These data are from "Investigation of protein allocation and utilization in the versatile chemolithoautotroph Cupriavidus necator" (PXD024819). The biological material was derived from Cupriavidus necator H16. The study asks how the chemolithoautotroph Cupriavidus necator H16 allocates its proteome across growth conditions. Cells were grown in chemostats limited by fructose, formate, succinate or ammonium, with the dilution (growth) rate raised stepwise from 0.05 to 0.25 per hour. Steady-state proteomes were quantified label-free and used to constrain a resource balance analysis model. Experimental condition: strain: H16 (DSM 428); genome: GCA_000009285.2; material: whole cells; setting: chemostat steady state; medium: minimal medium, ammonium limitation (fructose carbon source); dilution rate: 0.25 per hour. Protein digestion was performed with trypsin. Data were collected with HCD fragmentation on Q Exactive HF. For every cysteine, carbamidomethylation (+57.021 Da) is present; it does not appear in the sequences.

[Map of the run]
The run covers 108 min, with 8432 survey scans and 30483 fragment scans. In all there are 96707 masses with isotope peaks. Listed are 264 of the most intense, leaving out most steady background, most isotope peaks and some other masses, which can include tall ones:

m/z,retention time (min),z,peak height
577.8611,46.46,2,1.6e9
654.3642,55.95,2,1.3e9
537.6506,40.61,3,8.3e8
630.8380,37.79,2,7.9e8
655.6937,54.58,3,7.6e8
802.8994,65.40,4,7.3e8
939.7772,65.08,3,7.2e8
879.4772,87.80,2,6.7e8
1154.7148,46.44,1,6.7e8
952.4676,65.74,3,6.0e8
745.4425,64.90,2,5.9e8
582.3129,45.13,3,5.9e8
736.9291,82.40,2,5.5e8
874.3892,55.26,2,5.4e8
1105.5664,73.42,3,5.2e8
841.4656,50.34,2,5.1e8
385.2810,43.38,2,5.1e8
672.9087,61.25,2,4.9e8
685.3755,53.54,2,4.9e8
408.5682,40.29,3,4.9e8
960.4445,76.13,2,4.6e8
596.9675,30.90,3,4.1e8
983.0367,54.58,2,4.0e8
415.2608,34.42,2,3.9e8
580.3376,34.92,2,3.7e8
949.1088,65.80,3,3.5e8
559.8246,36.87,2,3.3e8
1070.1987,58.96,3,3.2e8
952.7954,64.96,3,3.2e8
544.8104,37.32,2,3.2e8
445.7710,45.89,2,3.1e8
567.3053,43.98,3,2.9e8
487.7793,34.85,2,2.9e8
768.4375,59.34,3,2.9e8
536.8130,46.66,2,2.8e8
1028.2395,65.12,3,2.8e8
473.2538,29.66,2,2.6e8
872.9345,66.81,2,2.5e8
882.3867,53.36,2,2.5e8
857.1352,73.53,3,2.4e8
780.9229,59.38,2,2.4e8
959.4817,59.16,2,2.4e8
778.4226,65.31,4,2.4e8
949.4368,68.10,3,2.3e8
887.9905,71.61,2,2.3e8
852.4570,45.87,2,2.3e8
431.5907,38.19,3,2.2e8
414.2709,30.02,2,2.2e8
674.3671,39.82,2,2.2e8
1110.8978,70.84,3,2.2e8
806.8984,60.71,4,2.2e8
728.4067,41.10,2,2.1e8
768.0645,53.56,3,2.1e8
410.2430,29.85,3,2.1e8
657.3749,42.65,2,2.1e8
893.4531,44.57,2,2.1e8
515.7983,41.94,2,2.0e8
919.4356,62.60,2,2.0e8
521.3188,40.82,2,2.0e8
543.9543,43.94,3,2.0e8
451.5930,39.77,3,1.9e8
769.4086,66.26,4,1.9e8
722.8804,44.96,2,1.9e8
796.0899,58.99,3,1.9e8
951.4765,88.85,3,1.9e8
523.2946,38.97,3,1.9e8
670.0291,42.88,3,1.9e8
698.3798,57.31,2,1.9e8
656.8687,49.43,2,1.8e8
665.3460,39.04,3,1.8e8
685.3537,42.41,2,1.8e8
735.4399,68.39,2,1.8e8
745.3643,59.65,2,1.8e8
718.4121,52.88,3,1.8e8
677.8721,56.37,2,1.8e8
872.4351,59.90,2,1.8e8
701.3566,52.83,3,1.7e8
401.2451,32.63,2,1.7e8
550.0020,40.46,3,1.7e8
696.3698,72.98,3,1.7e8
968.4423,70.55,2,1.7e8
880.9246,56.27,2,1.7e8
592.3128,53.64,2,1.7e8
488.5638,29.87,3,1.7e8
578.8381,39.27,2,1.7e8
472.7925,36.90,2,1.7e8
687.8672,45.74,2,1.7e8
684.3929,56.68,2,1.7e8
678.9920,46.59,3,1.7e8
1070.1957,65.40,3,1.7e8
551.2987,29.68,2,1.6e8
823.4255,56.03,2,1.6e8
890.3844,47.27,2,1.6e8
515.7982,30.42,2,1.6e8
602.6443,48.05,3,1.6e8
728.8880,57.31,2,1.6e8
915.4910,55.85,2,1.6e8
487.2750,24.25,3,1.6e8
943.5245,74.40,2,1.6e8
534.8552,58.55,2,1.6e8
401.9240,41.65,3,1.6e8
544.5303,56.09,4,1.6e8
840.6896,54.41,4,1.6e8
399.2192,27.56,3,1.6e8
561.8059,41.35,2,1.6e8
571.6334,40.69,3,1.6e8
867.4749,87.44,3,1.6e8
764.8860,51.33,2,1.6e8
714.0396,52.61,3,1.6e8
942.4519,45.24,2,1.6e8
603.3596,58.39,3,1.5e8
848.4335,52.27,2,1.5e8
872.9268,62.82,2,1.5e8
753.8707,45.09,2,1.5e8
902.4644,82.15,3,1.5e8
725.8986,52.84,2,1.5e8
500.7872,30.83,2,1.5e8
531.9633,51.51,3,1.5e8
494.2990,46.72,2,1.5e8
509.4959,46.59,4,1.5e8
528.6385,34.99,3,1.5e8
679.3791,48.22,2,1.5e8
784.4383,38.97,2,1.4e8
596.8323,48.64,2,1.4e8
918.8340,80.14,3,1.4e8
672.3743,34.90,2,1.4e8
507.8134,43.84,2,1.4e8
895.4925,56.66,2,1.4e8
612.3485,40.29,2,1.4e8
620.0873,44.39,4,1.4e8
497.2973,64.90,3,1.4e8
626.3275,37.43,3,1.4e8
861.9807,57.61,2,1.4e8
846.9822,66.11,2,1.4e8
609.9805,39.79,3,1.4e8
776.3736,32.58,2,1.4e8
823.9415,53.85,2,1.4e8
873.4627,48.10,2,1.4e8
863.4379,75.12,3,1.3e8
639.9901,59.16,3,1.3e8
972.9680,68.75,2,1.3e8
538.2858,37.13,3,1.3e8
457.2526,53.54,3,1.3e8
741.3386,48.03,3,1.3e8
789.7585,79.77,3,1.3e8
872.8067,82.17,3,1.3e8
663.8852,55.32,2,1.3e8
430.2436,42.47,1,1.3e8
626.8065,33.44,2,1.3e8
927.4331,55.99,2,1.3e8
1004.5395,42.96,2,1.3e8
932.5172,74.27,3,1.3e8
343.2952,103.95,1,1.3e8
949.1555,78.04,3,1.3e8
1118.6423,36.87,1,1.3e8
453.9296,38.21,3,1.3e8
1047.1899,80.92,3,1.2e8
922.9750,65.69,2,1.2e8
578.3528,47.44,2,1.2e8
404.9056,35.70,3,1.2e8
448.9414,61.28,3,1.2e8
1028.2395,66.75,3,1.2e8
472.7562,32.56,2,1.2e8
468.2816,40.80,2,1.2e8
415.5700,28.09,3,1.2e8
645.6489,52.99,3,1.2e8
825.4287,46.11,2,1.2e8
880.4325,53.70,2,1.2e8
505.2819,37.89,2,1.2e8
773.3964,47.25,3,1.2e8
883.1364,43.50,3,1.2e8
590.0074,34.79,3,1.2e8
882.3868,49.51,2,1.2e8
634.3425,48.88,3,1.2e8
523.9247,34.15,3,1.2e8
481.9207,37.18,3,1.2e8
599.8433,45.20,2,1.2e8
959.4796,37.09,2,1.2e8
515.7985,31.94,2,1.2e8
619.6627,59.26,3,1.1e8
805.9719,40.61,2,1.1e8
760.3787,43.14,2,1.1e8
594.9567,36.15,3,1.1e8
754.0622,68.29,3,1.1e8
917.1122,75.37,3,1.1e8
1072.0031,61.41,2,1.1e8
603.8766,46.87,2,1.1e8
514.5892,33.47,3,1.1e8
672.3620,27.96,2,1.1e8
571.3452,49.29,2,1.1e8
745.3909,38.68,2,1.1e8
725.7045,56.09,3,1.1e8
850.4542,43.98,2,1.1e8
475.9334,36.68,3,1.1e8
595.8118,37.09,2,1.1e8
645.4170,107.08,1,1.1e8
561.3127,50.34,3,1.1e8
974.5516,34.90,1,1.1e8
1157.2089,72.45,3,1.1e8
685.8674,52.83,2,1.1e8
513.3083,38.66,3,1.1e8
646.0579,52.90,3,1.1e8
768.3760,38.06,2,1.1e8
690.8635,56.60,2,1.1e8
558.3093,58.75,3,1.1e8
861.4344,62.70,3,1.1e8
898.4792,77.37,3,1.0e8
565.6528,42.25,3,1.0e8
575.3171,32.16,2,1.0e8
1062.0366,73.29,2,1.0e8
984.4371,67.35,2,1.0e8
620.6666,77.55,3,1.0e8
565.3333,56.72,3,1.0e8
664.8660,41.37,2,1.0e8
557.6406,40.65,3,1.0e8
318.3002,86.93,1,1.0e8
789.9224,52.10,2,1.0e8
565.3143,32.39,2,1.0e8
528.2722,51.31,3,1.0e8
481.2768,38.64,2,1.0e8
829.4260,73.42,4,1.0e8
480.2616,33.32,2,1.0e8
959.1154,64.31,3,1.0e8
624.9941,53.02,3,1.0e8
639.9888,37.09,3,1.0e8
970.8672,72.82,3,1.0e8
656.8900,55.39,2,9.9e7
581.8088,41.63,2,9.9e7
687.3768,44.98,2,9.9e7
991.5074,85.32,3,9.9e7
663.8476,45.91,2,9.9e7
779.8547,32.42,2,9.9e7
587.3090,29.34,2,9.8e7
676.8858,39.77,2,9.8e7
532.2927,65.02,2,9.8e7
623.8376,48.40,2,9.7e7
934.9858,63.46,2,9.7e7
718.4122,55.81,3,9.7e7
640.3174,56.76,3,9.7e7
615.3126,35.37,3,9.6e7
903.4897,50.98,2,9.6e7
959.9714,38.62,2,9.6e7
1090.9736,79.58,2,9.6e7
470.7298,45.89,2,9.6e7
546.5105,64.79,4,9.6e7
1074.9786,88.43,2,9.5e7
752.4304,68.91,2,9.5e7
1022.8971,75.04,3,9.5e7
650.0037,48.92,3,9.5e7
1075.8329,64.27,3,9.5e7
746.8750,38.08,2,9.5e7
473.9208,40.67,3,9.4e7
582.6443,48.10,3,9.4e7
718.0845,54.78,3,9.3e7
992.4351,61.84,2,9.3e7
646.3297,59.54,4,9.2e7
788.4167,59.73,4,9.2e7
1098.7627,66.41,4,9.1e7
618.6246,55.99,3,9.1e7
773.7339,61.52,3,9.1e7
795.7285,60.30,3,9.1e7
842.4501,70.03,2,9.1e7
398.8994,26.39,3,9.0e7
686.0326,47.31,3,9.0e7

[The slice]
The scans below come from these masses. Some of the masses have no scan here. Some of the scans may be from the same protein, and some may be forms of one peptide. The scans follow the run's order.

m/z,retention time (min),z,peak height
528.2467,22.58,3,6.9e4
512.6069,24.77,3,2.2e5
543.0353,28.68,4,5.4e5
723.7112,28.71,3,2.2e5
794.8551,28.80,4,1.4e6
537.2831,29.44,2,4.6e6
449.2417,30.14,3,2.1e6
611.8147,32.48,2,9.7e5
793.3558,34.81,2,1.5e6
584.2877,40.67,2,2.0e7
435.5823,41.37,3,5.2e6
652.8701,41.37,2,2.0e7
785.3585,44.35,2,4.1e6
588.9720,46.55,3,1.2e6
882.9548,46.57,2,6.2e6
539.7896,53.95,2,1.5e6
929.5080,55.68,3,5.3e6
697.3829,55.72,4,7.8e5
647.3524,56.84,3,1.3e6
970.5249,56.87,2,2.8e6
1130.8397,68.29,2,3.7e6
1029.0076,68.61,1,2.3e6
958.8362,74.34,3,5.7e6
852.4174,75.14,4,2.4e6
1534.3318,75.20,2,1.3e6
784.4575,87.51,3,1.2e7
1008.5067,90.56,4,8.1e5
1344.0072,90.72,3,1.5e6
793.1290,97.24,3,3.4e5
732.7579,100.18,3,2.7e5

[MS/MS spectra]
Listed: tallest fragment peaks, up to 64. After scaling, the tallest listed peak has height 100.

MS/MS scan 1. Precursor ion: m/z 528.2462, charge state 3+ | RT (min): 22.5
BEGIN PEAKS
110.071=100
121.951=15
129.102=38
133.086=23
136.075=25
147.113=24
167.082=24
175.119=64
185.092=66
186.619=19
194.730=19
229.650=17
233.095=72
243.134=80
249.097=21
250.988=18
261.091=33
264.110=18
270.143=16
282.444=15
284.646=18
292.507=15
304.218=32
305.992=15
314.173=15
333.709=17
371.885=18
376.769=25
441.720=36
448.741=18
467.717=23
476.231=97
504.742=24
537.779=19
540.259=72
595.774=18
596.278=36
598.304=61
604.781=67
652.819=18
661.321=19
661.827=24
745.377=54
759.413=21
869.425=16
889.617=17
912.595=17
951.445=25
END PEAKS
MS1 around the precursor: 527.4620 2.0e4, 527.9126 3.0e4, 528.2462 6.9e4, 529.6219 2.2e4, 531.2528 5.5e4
Candidates: not identified

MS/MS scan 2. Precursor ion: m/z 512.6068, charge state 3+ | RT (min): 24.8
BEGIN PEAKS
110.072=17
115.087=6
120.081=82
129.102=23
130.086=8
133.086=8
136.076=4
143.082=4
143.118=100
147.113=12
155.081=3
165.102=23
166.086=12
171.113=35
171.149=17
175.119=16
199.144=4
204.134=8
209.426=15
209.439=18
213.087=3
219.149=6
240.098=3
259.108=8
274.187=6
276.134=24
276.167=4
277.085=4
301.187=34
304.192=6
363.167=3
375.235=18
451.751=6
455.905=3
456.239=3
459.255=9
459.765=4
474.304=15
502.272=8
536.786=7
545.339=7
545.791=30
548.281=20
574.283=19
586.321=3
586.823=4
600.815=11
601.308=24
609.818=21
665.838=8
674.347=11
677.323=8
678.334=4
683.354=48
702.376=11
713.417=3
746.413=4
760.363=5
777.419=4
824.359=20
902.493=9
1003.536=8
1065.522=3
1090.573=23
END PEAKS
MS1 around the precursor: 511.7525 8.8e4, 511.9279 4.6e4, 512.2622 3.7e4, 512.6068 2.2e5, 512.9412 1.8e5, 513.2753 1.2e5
Candidates: {"AVFQSTSIKN(+0.98)GTPGK": 0.99}
Matched peaks: immonium F = 120.081, y1-H2O+ = 129.102, y1-NH3+ = 130.086, a2+ = 143.118, y1+ = 147.113, int(PG) = 155.081, b2+ = 171.113, y2+ = 204.134, int(FQ) = 276.134, y3+ = 301.187, int(FQS) = 363.167, y9++ = 451.751, y13+++ = 455.905, y13+++ isotope = 456.239, y5+ = 459.255, y10++ = 502.272, y11-H2O++ = 536.786, y11++ = 545.791, y6+ = 574.283, y12-H2O++ = 600.815, y12-NH3++ = 601.308, y12++ = 609.818, y13-H2O++ = 674.347, y13++ = 683.354, y7+ = 702.376, y9+ = 902.493, y10+ = 1003.536, y11+ = 1090.573

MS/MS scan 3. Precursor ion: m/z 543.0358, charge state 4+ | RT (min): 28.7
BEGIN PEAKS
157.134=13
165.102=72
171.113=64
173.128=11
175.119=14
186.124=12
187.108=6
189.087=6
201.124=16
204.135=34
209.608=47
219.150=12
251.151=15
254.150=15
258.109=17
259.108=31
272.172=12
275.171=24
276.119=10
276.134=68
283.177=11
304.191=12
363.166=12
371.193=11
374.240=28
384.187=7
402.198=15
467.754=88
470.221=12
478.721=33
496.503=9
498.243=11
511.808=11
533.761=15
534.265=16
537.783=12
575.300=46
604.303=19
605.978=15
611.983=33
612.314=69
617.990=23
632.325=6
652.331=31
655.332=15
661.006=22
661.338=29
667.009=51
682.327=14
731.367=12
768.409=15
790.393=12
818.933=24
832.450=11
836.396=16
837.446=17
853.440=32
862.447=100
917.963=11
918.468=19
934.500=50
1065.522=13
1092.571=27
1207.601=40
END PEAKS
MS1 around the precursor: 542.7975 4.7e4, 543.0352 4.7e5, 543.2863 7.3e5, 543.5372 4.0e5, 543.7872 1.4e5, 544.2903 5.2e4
Relative to scan 2, the neutral mass is about 633.32 Da heavier. The peaks in common include scan 2's b2+ and y2+. Shifted by that mass, divided by the ion's charge: scan 2's y3+ to 934.500 (y9+ here), y5+ to 1092.571 (y11+ here), y6+ to 1207.601 (y12+ here), y9++ to 768.409 (y15++ here), y10++ to 818.933 (y16++ here).
Candidates: {"AVFQSTSIKN(+0.98)GTPGKYDVAGK": 0.98}
Matched peaks: b2+ = 171.113, int(SI-CO) = 173.128, y2-H2O+ = 186.124, y2-NH3+ = 187.108, int(ST) = 189.087, int(SI) = 201.124, y2+ = 204.135, int(STS-H2O) = 258.109, y3+ = 275.171, int(STS) = 276.119, int(FQ) = 276.134, int(PGK) = 283.177, int(FQS) = 363.166, y4+ = 374.240, int(KN(+0.98)GT) = 402.198, y9++ = 467.754, y11-H2O++ = 537.783, y17+++ = 575.300, y12++ = 604.303, y18+++ = 617.990, b18+++ = 632.325, y6+ = 652.331, y19+++ = 667.009, y15++ = 768.409, y16++ = 818.933, y8+ = 837.446, y17-H2O++ = 853.440, y17++ = 862.447, y18-NH3++ = 917.963, y18-NH3++ isotope = 918.468, y9+ = 934.500, y11+ = 1092.571, y12+ = 1207.601

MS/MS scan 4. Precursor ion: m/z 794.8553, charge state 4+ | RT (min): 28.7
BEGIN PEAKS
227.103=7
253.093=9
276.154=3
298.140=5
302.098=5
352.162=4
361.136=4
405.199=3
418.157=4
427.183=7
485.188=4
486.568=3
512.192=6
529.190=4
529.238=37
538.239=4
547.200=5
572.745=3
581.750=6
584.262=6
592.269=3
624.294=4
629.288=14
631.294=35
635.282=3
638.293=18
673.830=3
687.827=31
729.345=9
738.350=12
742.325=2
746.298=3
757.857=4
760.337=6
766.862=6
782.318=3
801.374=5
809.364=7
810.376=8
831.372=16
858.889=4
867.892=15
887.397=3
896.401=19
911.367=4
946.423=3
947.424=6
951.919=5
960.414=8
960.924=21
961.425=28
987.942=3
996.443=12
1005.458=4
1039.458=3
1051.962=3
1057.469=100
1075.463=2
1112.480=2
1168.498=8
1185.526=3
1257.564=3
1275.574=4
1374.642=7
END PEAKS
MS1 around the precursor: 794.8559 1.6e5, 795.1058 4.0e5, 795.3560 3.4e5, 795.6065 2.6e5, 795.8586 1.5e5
Candidates: {"HDVCPTVHESLVTGSDGEAQPEAEPEEEK": 0.99}
Matched peaks: int(PE) = 227.103, b2+ = 253.093, y2+ = 276.154, int(PEA) = 298.140, int(DGE) = 302.098, b3+ = 352.162, int(TGSD) = 361.136, y3+ = 405.199, int(PEAE) = 427.183, int(EPEE) = 485.188, b4+ = 512.192, y9++ = 529.238, b9++ = 538.239, b10-H2O++ = 572.745, b10++ = 581.750, y10-H2O++ = 584.262, b11-H2O++ = 629.288, y5+ = 631.294, b11++ = 638.293, b12++ = 687.827, b13-H2O++ = 729.345, b13++ = 738.350, y6-H2O+ = 742.325, b14-H2O++ = 757.857, y6+ = 760.337, b14++ = 766.862, b15-H2O++ = 801.374, b7+ = 809.364, b15++ = 810.376, y7+ = 831.372, b16-H2O++ = 858.889, b16++ = 867.892, b17-H2O++ = 887.397, b17++ = 896.401, b8+ = 946.423, b18-H2O++ = 951.919, y8+ = 960.414, b18++ = 960.924, b18++ isotope = 961.425, b19++ = 996.443, y9-H2O+ = 1039.458, b20-NH3++ = 1051.962, y9+ = 1057.469, b9+ = 1075.463, y10-NH3+ = 1168.498, y10+ = 1185.526, b11-H2O+ = 1257.564, b11+ = 1275.574, b12+ = 1374.642

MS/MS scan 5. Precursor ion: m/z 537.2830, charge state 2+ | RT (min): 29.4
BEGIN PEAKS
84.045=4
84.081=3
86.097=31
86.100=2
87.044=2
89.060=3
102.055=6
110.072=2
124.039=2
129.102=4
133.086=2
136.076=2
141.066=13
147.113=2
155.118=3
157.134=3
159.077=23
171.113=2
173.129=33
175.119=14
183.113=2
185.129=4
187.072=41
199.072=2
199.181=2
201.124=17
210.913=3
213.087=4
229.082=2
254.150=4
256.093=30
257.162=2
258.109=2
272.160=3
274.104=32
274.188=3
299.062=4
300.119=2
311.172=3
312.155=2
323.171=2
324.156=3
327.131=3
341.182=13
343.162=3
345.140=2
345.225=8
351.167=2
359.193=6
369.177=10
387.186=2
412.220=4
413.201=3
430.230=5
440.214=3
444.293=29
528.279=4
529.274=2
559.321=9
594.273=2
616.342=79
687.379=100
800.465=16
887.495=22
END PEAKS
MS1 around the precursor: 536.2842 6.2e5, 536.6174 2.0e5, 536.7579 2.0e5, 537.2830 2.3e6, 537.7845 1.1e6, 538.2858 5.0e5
Candidates: {"GESLAGDVAVR": 0.99}
Matched peaks: immonium E-H2O = 84.045, immonium L/I = 86.097, immonium E = 102.055, int(LA-CO) = 157.134, a2+ = 159.077, int(VA) = 171.113, int(SL-CO) = 173.129, y1+ = 175.119, int(SL-H2O) = 183.113, int(LA) = 185.129, b2+ = 187.072, int(SL) = 201.124, int(SLA-H2O) = 254.150, b3-H2O+ = 256.093, y2-NH3+ = 257.162, int(SLA) = 272.160, b3+ = 274.104, y2+ = 274.188, int(AGDV) = 343.162, y3+ = 345.225, a4+ = 359.193, b4-H2O+ = 369.177, b4+ = 387.186, b5-H2O+ = 440.214, y4+ = 444.293, parent-H2O++ = 528.279, y5+ = 559.321, y6+ = 616.342, y7+ = 687.379, y8+ = 800.465, y9+ = 887.495

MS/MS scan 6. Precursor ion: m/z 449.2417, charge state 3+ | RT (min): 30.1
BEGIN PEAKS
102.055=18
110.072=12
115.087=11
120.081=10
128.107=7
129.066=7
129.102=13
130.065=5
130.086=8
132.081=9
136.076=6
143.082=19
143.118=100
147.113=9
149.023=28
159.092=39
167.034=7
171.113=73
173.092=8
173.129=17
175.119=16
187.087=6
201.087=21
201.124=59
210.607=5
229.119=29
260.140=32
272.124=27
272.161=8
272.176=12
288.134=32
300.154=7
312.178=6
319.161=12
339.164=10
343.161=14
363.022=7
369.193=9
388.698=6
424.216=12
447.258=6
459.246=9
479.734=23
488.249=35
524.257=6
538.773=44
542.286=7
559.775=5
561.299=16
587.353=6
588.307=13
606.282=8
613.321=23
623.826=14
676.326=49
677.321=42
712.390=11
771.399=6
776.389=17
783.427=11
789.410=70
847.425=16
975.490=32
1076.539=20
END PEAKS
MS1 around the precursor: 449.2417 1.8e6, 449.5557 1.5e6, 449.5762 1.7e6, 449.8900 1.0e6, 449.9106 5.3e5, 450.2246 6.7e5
Candidates: {"VAVTWIDNKGDK": 0.99}
Matched peaks: y1-H2O+ = 129.102, y1-NH3+ = 130.086, a2+ = 143.118, y1+ = 147.113, immonium W = 159.092, b2+ = 171.113, int(VT-CO) = 173.129, int(VT) = 201.124, int(TW-CO) = 260.140, int(AVT) = 272.161, int(TW) = 288.134, y3+ = 319.161, int(IDN) = 343.161, y4+ = 447.258, y8-NH3++ = 479.734, y8++ = 488.249, y9++ = 538.773, y5+ = 561.299, y10++ = 588.307, y11++ = 623.826, y6+ = 676.326, y7-H2O+ = 771.399, y7+ = 789.410, y8+ = 975.490, y9+ = 1076.539
Likely also present: VEAAEAVAM(+15.99)FHR [z=3] - y1+ = 175.119, b2+ = 229.119, b3+ = 300.154, y2+ = 312.178, y3+ = 459.246, y4+ = 606.282, y5+ = 677.321, y6+ = 776.389, y7+ = 847.425

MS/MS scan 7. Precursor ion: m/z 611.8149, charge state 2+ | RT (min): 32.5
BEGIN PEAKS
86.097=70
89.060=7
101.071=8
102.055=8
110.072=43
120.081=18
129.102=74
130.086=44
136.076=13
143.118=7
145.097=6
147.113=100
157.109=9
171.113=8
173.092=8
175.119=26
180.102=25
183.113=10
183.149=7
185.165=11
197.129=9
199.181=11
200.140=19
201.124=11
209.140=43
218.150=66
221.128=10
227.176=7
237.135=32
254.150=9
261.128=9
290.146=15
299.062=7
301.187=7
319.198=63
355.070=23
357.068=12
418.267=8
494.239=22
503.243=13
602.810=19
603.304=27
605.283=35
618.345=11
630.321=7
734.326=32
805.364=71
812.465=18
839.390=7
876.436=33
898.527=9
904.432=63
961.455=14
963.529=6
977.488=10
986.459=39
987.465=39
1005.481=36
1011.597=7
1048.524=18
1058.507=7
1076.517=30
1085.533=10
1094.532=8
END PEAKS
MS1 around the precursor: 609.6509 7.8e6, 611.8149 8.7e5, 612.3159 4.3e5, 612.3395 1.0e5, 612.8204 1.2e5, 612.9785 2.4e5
Candidates: {"RWFDEAVTAK": 0.99}
Matched peaks: immonium E = 102.055, immonium F = 120.081, y1-H2O+ = 129.102, y1-NH3+ = 130.086, int(AV-CO) = 143.118, int(TA-CO) = 145.097, y1+ = 147.113, int(AV) = 171.113, int(TA) = 173.092, y2-H2O+ = 200.140, y2-NH3+ = 201.124, y2+ = 218.150, y3-H2O+ = 301.187, y3+ = 319.198, y4+ = 418.267, b8-H2O++ = 494.239, b8++ = 503.243, parent-H2O++ = 602.810, parent-NH3++ = 603.304, b4+ = 605.283, y6+ = 618.345, b5+ = 734.326, b6+ = 805.364, a7+ = 876.436, b7+ = 904.432, a8+ = 977.488, b8-H2O+ = 987.465, b8+ = 1005.481, a9+ = 1048.524, b9-H2O+ = 1058.507, b9+ = 1076.517

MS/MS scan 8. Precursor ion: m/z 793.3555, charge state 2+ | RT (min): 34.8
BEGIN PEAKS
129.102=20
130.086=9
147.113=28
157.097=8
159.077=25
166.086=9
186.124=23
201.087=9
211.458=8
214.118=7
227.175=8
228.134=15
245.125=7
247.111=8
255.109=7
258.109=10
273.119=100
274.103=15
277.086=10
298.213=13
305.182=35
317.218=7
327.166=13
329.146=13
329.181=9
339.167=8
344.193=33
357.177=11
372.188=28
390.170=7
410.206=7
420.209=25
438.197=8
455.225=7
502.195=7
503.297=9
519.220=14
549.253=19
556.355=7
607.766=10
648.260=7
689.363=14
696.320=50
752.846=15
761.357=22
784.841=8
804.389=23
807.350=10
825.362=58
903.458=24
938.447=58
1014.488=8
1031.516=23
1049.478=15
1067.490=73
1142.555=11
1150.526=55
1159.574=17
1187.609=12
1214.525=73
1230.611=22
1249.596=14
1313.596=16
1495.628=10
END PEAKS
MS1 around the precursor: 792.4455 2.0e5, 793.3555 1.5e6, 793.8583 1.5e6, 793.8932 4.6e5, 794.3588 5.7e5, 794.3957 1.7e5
Candidates: {"TGNVM(+15.99)ELEFEN(+0.98)GTK": 0.99}
Matched peaks: y1-H2O+ = 129.102, y1-NH3+ = 130.086, y1+ = 147.113, b2+ = 159.077, int(NV-CO) = 186.124, int(NV) = 214.118, a3+ = 245.125, int(VM(+15.99)) = 247.111, b3-H2O+ = 255.109, b3+ = 273.119, int(N(+0.98)GT) = 274.103, int(M(+15.99)E) = 277.086, y3+ = 305.182, a4+ = 344.193, b4+ = 372.188, int(M(+15.99)EL) = 390.170, y4+ = 420.209, b5-CH4SO+ = 455.225, b5-NH3+ = 502.195, b5+ = 519.220, y5+ = 549.253, y10++ = 607.766, b6+ = 648.260, y6+ = 696.320, b7+ = 761.357, parent-NH3++ = 784.841, y7-H2O+ = 807.350, y7+ = 825.362, y8+ = 938.447, y9-H2O+ = 1049.478, y9+ = 1067.490, y10-CH4SO+ = 1150.526, y10+ = 1214.525, y11-CH4SO+ = 1249.596, y11+ = 1313.596

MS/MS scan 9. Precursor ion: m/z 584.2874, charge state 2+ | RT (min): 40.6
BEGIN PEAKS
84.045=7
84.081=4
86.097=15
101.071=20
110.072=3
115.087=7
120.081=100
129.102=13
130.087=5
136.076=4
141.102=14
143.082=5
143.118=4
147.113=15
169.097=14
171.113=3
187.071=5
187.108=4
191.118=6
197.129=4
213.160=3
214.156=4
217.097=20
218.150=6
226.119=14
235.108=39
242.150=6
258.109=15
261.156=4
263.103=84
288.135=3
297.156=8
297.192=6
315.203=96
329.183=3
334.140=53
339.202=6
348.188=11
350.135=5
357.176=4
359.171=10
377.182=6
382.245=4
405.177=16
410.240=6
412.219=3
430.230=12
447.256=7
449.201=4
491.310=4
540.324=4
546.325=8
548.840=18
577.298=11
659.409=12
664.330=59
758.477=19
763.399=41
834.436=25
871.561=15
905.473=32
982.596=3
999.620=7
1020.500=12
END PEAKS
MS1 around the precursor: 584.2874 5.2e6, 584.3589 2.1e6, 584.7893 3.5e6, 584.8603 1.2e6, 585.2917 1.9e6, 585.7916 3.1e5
Candidates: {"FDAAVSFDPAK": 0.99}
Matched peaks: immonium K-NH3 = 84.081, int(AA-CO) = 115.087, immonium F = 120.081, y1-H2O+ = 129.102, y1-NH3+ = 130.087, int(AA) = 143.082, int(AV-CO) = 143.118, y1+ = 147.113, int(AV) = 171.113, int(DA) = 187.071, int(VS) = 187.108, y2+ = 218.150, a2+ = 235.108, int(AAV) = 242.150, int(DAA) = 258.109, b2+ = 263.103, y3-H2O+ = 297.192, y3+ = 315.203, int(AAVS) = 329.183, b3+ = 334.140, int(SFD) = 350.135, int(DAAV) = 357.176, a4+ = 377.182, b4+ = 405.177, y4-H2O+ = 412.219, y4+ = 430.230, int(VSFD) = 449.201, y5+ = 577.298, y6+ = 664.330, y7+ = 763.399, y8+ = 834.436, y9+ = 905.473, y10+ = 1020.500
Likely also present: APQIVLVVSNK [z=2] - b2+ = 169.097, y2+ = 261.156, b3+ = 297.156, y3+ = 348.188, b4+ = 410.240, y4+ = 447.256, y5+ = 546.325, y6+ = 659.409, y7+ = 758.477, y8+ = 871.561, y9+ = 999.620

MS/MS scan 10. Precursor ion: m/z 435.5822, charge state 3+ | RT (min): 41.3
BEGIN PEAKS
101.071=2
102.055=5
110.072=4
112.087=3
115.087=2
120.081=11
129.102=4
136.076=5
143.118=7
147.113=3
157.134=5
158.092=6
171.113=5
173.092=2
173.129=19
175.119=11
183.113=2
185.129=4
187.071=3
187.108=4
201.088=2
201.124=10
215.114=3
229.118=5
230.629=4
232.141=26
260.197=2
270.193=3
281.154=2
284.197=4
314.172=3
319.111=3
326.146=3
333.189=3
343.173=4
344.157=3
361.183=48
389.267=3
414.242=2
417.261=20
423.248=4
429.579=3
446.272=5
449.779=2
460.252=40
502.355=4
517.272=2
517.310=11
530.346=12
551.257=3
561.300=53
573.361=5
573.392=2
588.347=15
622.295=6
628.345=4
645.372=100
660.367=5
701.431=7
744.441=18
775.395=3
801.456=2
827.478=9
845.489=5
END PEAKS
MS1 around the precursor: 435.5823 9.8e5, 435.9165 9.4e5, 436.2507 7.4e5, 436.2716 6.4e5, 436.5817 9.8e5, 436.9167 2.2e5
Candidates: {"RLFLDVTVEGR": 0.99}
Matched peaks: immonium E = 102.055, immonium R-NH3 = 112.087, immonium F = 120.081, y1-NH3+ = 158.092, int(VT-CO) = 173.129, y1+ = 175.119, int(VT-H2O) = 183.113, int(EG) = 187.071, int(VT) = 201.124, y2-NH3+ = 215.114, int(LD) = 229.118, y4++ = 230.629, y2+ = 232.141, b2+ = 270.193, y5++ = 281.154, y3-H2O+ = 343.173, y3-NH3+ = 344.157, y3+ = 361.183, a3+ = 389.267, b7-H2O++ = 414.242, b3+ = 417.261, b7++ = 423.248, parent-H2O+++ = 429.579, y4+ = 460.252, b4+ = 530.346, y5+ = 561.300, b5-NH3+ = 628.345, b5+ = 645.372, y6+ = 660.367, b6+ = 744.441, y7+ = 775.395, b7-H2O+ = 827.478, b7+ = 845.489

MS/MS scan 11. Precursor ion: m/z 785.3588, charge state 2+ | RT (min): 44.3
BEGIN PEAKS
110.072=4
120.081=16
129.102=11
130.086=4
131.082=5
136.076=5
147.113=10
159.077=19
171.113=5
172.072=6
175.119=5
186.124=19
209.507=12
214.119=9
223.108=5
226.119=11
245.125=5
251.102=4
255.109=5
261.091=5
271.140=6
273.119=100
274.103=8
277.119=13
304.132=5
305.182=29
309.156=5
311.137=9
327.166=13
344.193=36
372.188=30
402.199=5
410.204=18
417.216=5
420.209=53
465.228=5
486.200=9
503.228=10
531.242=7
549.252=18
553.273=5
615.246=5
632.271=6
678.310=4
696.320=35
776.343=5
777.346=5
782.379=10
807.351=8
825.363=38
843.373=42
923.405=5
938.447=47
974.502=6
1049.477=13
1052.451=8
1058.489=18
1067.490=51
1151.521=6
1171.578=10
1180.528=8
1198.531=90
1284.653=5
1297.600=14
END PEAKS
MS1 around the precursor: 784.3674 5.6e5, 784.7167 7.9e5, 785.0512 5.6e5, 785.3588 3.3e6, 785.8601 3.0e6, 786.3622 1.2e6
Compared with scan 8, this peptide measures about 15.99 Da lighter. The peaks in common include that scan's y1+, y3+, y4+, y5+, y6+, y7+, y8+ and y9+. Shifted by that mass: scan 8's b5+ to 503.228, b6+ to 632.271, y10+ to 1198.531, y11+ to 1297.600.
Candidates: {"TGNVMELEFEN(+0.98)GTK": 0.99}
Matched peaks: immonium F = 120.081, y1-H2O+ = 129.102, y1-NH3+ = 130.086, a2+ = 131.082, y1+ = 147.113, b2+ = 159.077, int(GN) = 172.072, int(NV-CO) = 186.124, int(NV) = 214.119, a3+ = 245.125, b3-H2O+ = 255.109, int(ME) = 261.091, int(GNV) = 271.140, b3+ = 273.119, int(N(+0.98)GT) = 274.103, int(EF) = 277.119, y3+ = 305.182, a4+ = 344.193, b4+ = 372.188, y4-H2O+ = 402.199, y4+ = 420.209, b5-NH3+ = 486.200, b5+ = 503.228, y5-H2O+ = 531.242, y5+ = 549.252, b6-NH3+ = 615.246, b6+ = 632.271, y6-H2O+ = 678.310, y6+ = 696.320, y7-H2O+ = 807.351, y7+ = 825.363, y8+ = 938.447, y9-H2O+ = 1049.477, y9+ = 1067.490, y10-H2O+ = 1180.528, y10+ = 1198.531, y11+ = 1297.600

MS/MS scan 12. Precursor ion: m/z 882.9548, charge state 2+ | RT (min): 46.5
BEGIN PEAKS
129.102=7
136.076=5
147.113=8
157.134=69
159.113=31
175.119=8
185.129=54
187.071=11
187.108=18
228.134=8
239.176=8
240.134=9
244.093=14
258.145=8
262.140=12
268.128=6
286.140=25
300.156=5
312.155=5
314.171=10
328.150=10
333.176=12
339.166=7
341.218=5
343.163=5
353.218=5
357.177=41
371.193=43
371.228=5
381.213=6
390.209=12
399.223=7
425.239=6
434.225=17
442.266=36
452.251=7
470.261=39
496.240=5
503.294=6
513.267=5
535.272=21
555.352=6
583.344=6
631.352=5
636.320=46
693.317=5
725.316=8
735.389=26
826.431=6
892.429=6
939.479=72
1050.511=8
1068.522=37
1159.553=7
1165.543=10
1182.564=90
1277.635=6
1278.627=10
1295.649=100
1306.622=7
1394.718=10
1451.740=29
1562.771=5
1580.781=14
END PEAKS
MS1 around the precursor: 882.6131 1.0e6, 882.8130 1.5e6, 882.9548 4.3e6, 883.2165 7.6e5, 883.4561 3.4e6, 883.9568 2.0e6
Candidates: {"AIEGVLNEGFVTTTADK": 0.99}
Matched peaks: y1-H2O+ = 129.102, y1+ = 147.113, a2+ = 157.134, b2+ = 185.129, int(EG) = 187.071, int(LN) = 228.134, int(NE) = 244.093, y2+ = 262.140, int(EGV-H2O) = 268.128, int(EGV) = 286.140, int(IEG) = 300.156, b3+ = 314.171, y3+ = 333.176, int(LNE-H2O) = 339.166, int(LNE) = 357.177, b4+ = 371.193, int(IEGV) = 399.223, y4+ = 434.225, a5+ = 442.266, b5-H2O+ = 452.251, b5+ = 470.261, y5+ = 535.272, a6+ = 555.352, b6+ = 583.344, y6+ = 636.320, y7+ = 735.389, b8+ = 826.431, y9+ = 939.479, y10-H2O+ = 1050.511, y10+ = 1068.522, y11-NH3+ = 1165.543, y11+ = 1182.564, y12-H2O+ = 1277.635, y12-NH3+ = 1278.627, y12+ = 1295.649, y13+ = 1394.718, y14+ = 1451.740, y15-H2O+ = 1562.771, y15+ = 1580.781

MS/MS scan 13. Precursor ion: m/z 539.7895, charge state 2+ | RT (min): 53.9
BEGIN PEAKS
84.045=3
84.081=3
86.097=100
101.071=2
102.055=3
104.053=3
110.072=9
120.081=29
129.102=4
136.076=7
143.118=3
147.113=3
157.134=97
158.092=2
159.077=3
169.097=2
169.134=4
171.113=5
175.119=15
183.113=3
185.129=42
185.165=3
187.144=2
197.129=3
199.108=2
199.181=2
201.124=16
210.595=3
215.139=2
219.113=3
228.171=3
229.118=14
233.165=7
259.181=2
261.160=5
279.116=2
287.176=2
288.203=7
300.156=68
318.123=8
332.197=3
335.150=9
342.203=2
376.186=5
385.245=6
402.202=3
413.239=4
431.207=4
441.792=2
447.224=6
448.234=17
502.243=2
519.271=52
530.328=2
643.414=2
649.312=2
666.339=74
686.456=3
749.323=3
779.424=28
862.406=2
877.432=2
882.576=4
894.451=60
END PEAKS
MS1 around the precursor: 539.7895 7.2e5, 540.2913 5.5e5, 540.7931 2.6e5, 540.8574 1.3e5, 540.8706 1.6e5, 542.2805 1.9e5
Candidates: {"ALDLFALCR": 0.99}
Matched peaks: immonium L/I = 86.097, immonium F = 120.081, a2+ = 157.134, y1-NH3+ = 158.092, y1+ = 175.119, b2+ = 185.129, int(LD-CO) = 201.124, int(FA) = 219.113, int(LD) = 229.118, int(LF-CO) = 233.165, int(LF) = 261.160, b3+ = 300.156, y2-NH3+ = 318.123, int(LFA) = 332.197, y2+ = 335.150, int(LDL) = 342.203, int(DLF) = 376.186, a4+ = 385.245, b4+ = 413.239, y3-NH3+ = 431.207, int(DLFA) = 447.224, y3+ = 448.234, y4-NH3+ = 502.243, y4+ = 519.271, y5-NH3+ = 649.312, y5+ = 666.339, y6+ = 779.424, y7-NH3+ = 877.432, y7+ = 894.451

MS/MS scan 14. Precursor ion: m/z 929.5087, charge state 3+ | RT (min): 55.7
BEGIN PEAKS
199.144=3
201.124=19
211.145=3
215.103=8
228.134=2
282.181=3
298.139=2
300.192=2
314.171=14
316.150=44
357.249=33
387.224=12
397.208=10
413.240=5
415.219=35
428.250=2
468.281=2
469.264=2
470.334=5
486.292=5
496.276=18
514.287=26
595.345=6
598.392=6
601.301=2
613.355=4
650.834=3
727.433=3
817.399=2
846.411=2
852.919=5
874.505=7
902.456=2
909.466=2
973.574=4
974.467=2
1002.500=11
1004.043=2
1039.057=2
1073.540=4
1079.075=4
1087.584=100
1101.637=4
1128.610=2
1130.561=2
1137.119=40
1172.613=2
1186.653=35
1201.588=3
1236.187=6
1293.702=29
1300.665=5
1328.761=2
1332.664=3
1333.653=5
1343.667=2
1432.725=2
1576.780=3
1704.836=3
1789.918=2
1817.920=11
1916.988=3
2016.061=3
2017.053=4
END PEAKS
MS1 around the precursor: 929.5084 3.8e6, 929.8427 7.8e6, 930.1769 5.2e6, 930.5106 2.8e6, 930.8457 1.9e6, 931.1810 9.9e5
Candidates: {"TVDVVVPATYRQEGAVQVFEGALPIK": 0.99}
Matched peaks: int(VV) = 199.144, b2+ = 201.124, int(LP) = 211.145, int(VD) = 215.103, int(VQ) = 228.134, int(ALP) = 282.181, b3-H2O+ = 298.139, int(VDV) = 314.171, b3+ = 316.150, y3+ = 357.249, a4+ = 387.224, b4-H2O+ = 397.208, int(VDVV) = 413.240, b4+ = 415.219, y4+ = 470.334, a5+ = 486.292, b5-H2O+ = 496.276, b5+ = 514.287, b6-H2O+ = 595.345, y6+ = 598.392, b6+ = 613.355, y7+ = 727.433, y8+ = 874.505, y9+ = 973.574, y19++ = 1039.057, y20-NH3++ = 1079.075, y20++ = 1087.584, y10+ = 1101.637, y21-NH3++ = 1128.610, y21++ = 1137.119, y22++ = 1186.653, y23++ = 1236.187, y24++ = 1293.702, y13+ = 1328.761

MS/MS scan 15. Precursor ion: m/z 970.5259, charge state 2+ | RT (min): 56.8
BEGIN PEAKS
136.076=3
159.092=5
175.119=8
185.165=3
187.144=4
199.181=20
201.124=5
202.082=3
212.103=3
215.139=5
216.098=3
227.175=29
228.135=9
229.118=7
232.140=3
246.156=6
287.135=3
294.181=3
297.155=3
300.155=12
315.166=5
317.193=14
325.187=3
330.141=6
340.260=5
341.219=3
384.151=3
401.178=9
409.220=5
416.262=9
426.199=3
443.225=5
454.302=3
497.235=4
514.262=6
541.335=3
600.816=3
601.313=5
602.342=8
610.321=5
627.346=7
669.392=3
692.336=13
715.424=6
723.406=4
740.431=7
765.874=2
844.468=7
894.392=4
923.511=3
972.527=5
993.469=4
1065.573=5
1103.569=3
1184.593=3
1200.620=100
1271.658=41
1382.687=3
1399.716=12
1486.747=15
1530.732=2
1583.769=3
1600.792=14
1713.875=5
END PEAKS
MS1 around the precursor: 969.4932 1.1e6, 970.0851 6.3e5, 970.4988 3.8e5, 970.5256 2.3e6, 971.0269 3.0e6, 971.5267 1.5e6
Candidates: {"IIINSQAPMQELWVAAR": 0.99}
Matched peaks: immonium W = 159.092, y1+ = 175.119, a2+ = 199.181, int(NS) = 202.082, int(SQ) = 216.098, b2+ = 227.175, int(IN) = 228.135, y2+ = 246.156, int(SQA) = 287.135, int(QAP) = 297.155, int(INS) = 315.166, y3+ = 317.193, int(NSQ) = 330.141, b3+ = 340.260, int(IIN) = 341.219, int(NSQA) = 401.178, y4+ = 416.262, int(INSQ) = 443.225, b4+ = 454.302, b5+ = 541.335, y10++ = 600.816, y5+ = 602.342, b6+ = 669.392, y6+ = 715.424, b7-NH3+ = 723.406, b7+ = 740.431, y7+ = 844.468, y8+ = 972.527, y9+ = 1103.569, y10+ = 1200.620, y11+ = 1271.658, y12-NH3+ = 1382.687, y12+ = 1399.716, y13+ = 1486.747, y14-NH3+ = 1583.769, y14+ = 1600.792, y15+ = 1713.875

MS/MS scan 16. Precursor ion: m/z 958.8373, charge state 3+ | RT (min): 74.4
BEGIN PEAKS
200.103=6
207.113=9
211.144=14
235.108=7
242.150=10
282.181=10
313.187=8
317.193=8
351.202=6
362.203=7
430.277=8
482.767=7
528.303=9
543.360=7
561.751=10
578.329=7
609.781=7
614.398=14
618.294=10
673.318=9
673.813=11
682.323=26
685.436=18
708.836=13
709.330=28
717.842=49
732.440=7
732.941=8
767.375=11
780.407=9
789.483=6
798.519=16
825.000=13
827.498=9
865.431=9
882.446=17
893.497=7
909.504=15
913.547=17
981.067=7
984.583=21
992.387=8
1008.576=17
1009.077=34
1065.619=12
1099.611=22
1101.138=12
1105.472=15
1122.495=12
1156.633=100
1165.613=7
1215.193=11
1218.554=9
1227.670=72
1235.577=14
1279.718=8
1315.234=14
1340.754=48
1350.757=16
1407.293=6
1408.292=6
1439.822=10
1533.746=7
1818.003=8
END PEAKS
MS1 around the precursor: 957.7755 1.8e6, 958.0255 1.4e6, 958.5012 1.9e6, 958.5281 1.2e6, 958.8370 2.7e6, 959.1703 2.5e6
Candidates: {"QNWDEHAQILQAVIAGDADLAALLAAR selected as M+1": 0.99}
Matched peaks: int(AQ) = 200.103, int(QI) = 242.150, int(AQI) = 313.187, y3+ = 317.193, y4+ = 430.277, y5+ = 543.360, b9++ = 561.751, b10-NH3++ = 609.781, y6+ = 614.398, b10++ = 618.294, b11-H2O++ = 673.318, b11-NH3++ = 673.813, b11++ = 682.323, y7+ = 685.436, b12-H2O++ = 708.836, b12-NH3++ = 709.330, b12++ = 717.842, b13++ = 767.375, y8+ = 798.519, y9+ = 913.547, y10+ = 984.583, b8-NH3+ = 992.387, y11+ = 1099.611, b9-NH3+ = 1105.472, b9+ = 1122.495, y12+ = 1156.633, b10-NH3+ = 1218.554, y13+ = 1227.670, b10+ = 1235.577, y14+ = 1340.754, y15+ = 1439.822, b13+ = 1533.746

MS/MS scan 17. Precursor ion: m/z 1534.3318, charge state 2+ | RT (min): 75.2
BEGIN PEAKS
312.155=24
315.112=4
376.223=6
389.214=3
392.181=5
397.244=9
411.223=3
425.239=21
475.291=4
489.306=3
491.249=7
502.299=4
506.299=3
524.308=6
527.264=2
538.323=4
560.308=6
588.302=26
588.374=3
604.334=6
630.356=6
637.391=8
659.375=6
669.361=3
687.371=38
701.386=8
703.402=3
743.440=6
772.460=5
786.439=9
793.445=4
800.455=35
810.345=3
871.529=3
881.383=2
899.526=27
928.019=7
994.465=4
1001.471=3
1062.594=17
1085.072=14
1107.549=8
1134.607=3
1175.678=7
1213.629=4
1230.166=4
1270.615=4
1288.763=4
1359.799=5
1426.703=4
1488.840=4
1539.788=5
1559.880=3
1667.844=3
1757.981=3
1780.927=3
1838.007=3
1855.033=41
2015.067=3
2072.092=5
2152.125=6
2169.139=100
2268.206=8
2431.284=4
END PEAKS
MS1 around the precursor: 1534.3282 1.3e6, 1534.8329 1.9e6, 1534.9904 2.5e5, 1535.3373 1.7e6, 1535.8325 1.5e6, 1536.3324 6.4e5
Candidates: {"IVPVDIYVPGCPPTAEALIYGVIQLQNK": 0.98}
Matched peaks: int(PVD) = 312.155, int(PGC) = 315.112, int(IYV) = 376.223, y3+ = 389.214, int(DIY) = 392.181, int(VPVD) = 411.223, int(PVDI) = 425.239, int(VDIY) = 491.249, y4+ = 502.299, b5-H2O+ = 506.299, b5+ = 524.308, int(PVDIY) = 588.302, y5+ = 630.356, b6+ = 637.391, int(PVDIYV) = 687.371, y6+ = 743.440, a7+ = 772.460, b7+ = 800.455, a8+ = 871.529, b8+ = 899.526, y17++ = 928.019, y9+ = 1062.594, y20++ = 1085.072, y21++ = 1134.607, y10+ = 1175.678, b11+ = 1213.629, y11+ = 1288.763, y12+ = 1359.799, y13+ = 1488.840, y14+ = 1559.880, y16+ = 1757.981, y17-NH3+ = 1838.007, y17+ = 1855.033, y18+ = 2015.067, y19+ = 2072.092, y20-NH3+ = 2152.125, b20+ = 2169.139, y21+ = 2268.206, y22+ = 2431.284

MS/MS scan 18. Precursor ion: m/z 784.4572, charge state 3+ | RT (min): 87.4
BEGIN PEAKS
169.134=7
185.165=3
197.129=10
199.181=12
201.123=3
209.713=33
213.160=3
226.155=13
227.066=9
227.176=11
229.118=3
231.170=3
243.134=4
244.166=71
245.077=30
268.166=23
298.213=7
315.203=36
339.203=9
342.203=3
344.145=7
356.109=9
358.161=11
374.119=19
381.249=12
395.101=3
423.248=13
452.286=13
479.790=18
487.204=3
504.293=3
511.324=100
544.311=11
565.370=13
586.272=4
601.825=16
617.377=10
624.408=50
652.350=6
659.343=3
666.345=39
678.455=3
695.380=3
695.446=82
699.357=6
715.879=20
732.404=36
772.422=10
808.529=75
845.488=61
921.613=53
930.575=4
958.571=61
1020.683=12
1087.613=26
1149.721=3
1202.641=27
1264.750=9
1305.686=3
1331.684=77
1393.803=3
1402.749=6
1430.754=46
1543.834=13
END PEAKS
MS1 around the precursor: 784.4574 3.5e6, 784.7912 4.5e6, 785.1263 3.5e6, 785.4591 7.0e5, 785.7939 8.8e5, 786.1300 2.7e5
Candidates: {"RFSLLDLIEDEVLLALPVAPK": 0.99}
Matched peaks: int(PV-CO) = 169.134, int(VL-CO) = 185.165, int(PV) = 197.129, int(LL-CO) = 199.181, int(SL) = 201.123, int(VL) = 213.160, y2-H2O+ = 226.155, int(ED-H2O) = 227.066, int(LL) = 227.176, int(LD) = 229.118, int(IE) = 243.134, y2+ = 244.166, int(ED) = 245.077, int(PVA) = 268.166, int(LLA) = 298.213, y3+ = 315.203, int(LLD) = 342.203, int(DEV) = 344.145, int(EDE-H2O) = 356.109, int(IED) = 358.161, int(EDE) = 374.119, int(ALPV) = 381.249, b7++ = 423.248, b8++ = 479.790, int(IEDE) = 487.204, b4+ = 504.293, y5+ = 511.324, b9++ = 544.311, b10++ = 601.825, b5+ = 617.377, y6+ = 624.408, b11++ = 666.345, y7+ = 695.446, b12++ = 715.879, b6+ = 732.404, b13++ = 772.422, y8+ = 808.529, b7+ = 845.488, y9+ = 921.613, a8+ = 930.575, b8+ = 958.571, y10+ = 1020.683, b9+ = 1087.613, y11+ = 1149.721, b10+ = 1202.641, y12+ = 1264.750, b11+ = 1331.684, y13+ = 1393.803, a12+ = 1402.749, b12+ = 1430.754, b13+ = 1543.834

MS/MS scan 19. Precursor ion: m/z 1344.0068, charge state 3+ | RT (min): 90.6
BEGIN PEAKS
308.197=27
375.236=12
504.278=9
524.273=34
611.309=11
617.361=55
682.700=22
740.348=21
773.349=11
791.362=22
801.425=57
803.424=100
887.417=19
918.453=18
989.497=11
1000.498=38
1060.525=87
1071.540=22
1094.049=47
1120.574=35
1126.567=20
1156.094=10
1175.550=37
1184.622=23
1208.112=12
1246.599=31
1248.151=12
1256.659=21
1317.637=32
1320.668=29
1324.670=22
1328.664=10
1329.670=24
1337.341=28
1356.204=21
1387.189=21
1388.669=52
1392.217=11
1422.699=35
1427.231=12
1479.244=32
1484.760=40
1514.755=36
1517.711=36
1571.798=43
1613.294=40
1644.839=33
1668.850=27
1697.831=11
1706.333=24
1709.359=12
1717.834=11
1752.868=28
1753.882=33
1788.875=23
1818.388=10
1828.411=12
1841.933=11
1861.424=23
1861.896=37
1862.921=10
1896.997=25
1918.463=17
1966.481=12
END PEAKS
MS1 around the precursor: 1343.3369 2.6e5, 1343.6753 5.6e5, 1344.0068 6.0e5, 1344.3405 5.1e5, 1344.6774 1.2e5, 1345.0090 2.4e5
Candidates: {"PPLSESEFLALATQELDRIEATVEAAADAADADIEISR selected as M+2": 0.99}
Matched peaks: b3+ = 308.197, y3+ = 375.236, y4+ = 504.278, b5+ = 524.273, b6+ = 611.309, y5+ = 617.361, b7+ = 740.348, y7+ = 803.424, b8+ = 887.417, y8+ = 918.453, y9+ = 989.497, b9+ = 1000.498, y10+ = 1060.525, b10+ = 1071.540, y21++ = 1094.049, b20++ = 1120.574, b21++ = 1156.094, y11+ = 1175.550, b11+ = 1184.622, y23++ = 1208.112, y12+ = 1246.599, y13+ = 1317.637, b24++ = 1320.668, parent-H2O+++ = 1337.341, b25++ = 1356.204, y26++ = 1387.189, y14+ = 1388.669, y27++ = 1422.699, b27++ = 1427.231, y28++ = 1479.244, b14+ = 1484.760, y29++ = 1514.755, y15+ = 1517.711, b31++ = 1613.294, y31++ = 1644.839, b33-NH3++ = 1697.831, b33++ = 1706.333, y32++ = 1709.359, y17+ = 1717.834, y33++ = 1752.868, b34-H2O++ = 1753.882, y18+ = 1788.875, b35-H2O++ = 1818.388, b17+ = 1841.933, b37-H2O++ = 1918.463

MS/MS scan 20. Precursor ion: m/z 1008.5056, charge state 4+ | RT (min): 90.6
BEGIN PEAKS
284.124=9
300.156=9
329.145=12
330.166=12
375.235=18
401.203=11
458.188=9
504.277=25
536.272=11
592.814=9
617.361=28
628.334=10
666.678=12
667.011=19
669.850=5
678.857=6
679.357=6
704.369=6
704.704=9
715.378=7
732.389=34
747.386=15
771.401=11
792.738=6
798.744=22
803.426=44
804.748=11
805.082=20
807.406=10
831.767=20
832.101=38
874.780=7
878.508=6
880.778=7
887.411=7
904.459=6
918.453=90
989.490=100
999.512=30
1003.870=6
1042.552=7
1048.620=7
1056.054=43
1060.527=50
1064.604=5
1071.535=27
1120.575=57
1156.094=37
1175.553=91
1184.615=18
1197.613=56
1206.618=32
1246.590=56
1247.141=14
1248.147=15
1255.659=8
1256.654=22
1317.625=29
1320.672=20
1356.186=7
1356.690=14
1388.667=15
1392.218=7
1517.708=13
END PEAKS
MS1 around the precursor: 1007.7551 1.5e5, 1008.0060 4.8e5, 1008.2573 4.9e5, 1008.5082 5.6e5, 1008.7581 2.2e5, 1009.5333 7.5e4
Candidates: {"PPLSESEFLALATQELDRIEATVEAAADAADADIEISR selected as M+3": 0.99}
Matched peaks: int(VEA) = 300.156, int(AAAD) = 329.145, int(LSE) = 330.166, y3+ = 375.235, int(EATV) = 401.203, y4+ = 504.277, y5+ = 617.361, y6+ = 732.389, y7+ = 803.426, b8+ = 887.411, y8+ = 918.453, y9+ = 989.490, b18++ = 999.512, b19++ = 1056.054, y10+ = 1060.527, b10+ = 1071.535, b20++ = 1120.575, b21++ = 1156.094, y11+ = 1175.553, b11+ = 1184.615, b22-H2O++ = 1197.613, b22++ = 1206.618, y12+ = 1246.590, b23-H2O++ = 1247.141, b12+ = 1255.659, b12+ isotope = 1256.654, y13+ = 1317.625, b24++ = 1320.672, b25++ = 1356.186, b25++ isotope = 1356.690, y14+ = 1388.667, y15+ = 1517.708

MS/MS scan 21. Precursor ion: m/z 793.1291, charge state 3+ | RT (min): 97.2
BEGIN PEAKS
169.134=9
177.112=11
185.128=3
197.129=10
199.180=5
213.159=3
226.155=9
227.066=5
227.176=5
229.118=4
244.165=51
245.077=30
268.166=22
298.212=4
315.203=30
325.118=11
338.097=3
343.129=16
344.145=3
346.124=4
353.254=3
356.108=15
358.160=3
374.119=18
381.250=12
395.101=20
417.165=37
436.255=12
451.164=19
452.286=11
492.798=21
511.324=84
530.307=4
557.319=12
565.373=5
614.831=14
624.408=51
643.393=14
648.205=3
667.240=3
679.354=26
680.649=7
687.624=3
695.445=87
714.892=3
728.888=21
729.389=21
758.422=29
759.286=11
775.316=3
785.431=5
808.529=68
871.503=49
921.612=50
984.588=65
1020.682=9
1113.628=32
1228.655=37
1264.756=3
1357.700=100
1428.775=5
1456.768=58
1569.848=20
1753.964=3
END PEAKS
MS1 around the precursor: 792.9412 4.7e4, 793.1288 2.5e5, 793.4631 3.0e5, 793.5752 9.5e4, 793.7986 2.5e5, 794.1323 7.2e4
Candidates: unidentified

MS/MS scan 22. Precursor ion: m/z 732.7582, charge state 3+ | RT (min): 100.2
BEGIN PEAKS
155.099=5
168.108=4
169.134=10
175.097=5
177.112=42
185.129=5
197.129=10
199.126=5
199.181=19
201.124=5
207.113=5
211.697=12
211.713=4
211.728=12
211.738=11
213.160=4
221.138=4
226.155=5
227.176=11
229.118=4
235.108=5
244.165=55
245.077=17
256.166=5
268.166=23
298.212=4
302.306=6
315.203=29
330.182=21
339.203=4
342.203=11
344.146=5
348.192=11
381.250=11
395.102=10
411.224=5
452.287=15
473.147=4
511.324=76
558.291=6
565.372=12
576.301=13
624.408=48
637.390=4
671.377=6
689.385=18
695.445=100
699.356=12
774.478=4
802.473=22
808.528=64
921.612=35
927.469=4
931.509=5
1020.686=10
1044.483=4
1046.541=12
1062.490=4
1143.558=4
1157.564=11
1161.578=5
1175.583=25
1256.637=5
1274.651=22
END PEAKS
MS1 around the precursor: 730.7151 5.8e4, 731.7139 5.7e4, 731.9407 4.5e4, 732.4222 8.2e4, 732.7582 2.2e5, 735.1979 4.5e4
Candidates: {"FSLLDLIEDEVLLALPVAPK selected as M+1": 0.99}
Matched peaks: int(PV-CO) = 169.134, int(LA) = 185.129, int(PV) = 197.129, y4-NH3++ = 199.126, int(LL-CO) = 199.181, int(SL) = 201.124, a2+ = 207.113, int(VL) = 213.160, y2-H2O+ = 226.155, int(LL) = 227.176, int(LD) = 229.118, b2+ = 235.108, y2+ = 244.165, int(ED) = 245.077, y5++ = 256.166, int(PVA) = 268.166, int(LLA) = 298.212, y3+ = 315.203, b3-H2O+ = 330.182, int(LLD) = 342.203, int(DEV) = 344.146, b3+ = 348.192, int(ALPV) = 381.250, y5+ = 511.324, b5-H2O+ = 558.291, b5+ = 576.301, y6+ = 624.408, b6-H2O+ = 671.377, b6+ = 689.385, y7+ = 695.445, a7+ = 774.478, b7+ = 802.473, y8+ = 808.528, y9+ = 921.612, b8+ = 931.509, y10+ = 1020.686, b9+ = 1046.541, b10-H2O+ = 1157.564, b10+ = 1175.583, b11-H2O+ = 1256.637, b11+ = 1274.651

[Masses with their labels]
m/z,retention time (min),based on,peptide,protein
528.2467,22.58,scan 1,unknown,-
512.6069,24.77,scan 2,AVFQSTSIKN(+0.98)GTPGK,Polyisoprenoid-binding protein (Q0K724)
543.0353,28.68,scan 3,AVFQSTSIKN(+0.98)GTPGKYDVAGK,Polyisoprenoid-binding protein (Q0K724)
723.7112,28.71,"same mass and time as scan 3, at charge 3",AVFQSTSIKN(+0.98)GTPGKYDVAGK,Polyisoprenoid-binding protein (Q0K724)
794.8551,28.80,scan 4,HDVCPTVHESLVTGSDGEAQPEAEPEEEK,Large ribosomal RNA subunit accumulation protein YceD (Q0K8L6)
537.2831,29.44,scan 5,GESLAGDVAVR,Large ribosomal RNA subunit accumulation protein YceD (Q0K8L6)
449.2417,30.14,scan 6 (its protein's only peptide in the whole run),VAVTWIDNKGDK,soxZ (rests on one peptide)
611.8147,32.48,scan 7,RWFDEAVTAK,pdxH
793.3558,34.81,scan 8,TGNVM(+15.99)ELEFEN(+0.98)GTK,cyaY
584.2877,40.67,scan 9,FDAAVSFDPAK,Polyisoprenoid-binding protein (Q0K724)
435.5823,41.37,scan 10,RLFLDVTVEGR,Large ribosomal RNA subunit accumulation protein YceD (Q0K8L6)
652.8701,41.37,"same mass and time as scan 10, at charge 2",RLFLDVTVEGR,Large ribosomal RNA subunit accumulation protein YceD (Q0K8L6)
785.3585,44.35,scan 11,TGNVMELEFEN(+0.98)GTK,cyaY
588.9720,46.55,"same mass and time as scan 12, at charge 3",AIEGVLNEGFVTTTADK,nuoB
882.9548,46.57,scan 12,AIEGVLNEGFVTTTADK,nuoB
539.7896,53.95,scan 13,ALDLFALCR,Large ribosomal RNA subunit accumulation protein YceD (Q0K8L6)
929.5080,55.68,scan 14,TVDVVVPATYRQEGAVQVFEGALPIK,Polyisoprenoid-binding protein (Q0K724)
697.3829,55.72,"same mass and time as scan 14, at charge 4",TVDVVVPATYRQEGAVQVFEGALPIK,Polyisoprenoid-binding protein (Q0K724)
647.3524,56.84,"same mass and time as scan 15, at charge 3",IIINSQAPMQELWVAAR,cyaY
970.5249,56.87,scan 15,IIINSQAPMQELWVAAR,cyaY
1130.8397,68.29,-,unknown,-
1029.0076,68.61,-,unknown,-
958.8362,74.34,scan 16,QNWDEHAQILQAVIAGDADLAALLAAR selected as M+1,Transcriptional regulator (Q0K016)
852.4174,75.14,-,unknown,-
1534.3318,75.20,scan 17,IVPVDIYVPGCPPTAEALIYGVIQLQNK,nuoB
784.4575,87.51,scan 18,RFSLLDLIEDEVLLALPVAPK,Large ribosomal RNA subunit accumulation protein YceD (Q0K8L6)
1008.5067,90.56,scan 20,PPLSESEFLALATQELDRIEATVEAAADAADADIEISR selected as M+3,cyaY
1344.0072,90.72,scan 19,PPLSESEFLALATQELDRIEATVEAAADAADADIEISR selected as M+2,cyaY
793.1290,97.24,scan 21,unknown,-
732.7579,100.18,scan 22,FSLLDLIEDEVLLALPVAPK selected as M+1,Large ribosomal RNA subunit accumulation protein YceD (Q0K8L6)

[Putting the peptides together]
- Scans 2, 3, 9 and 14: 4 peptides of Polyisoprenoid-binding protein (H16_A3122, Q0K724). These scans cover residues 55-65, 105-125 and 132-157 of its 189 residues.
- Scans 4, 5, 10, 13, 18 and 22: 6 peptides of Large ribosomal RNA subunit accumulation protein YceD (H16_A2572, Q0K8L6). These scans cover residues 9-17, 19-29, 73-83 and 132-181 of its 196 residues.
- Scans 8, 11, 15, 19 and 20: 3 peptides of Iron-sulfur cluster assembly protein CyaY (cyaY, Q0K661). These scans cover residues 2-70 of its 111 residues.
- Scans 12 and 17: 2 peptides of NADH-quinone oxidoreductase subunit B (nuoB, Q0KCS9). These scans cover residues 2-18 and 122-149 of its 160 residues.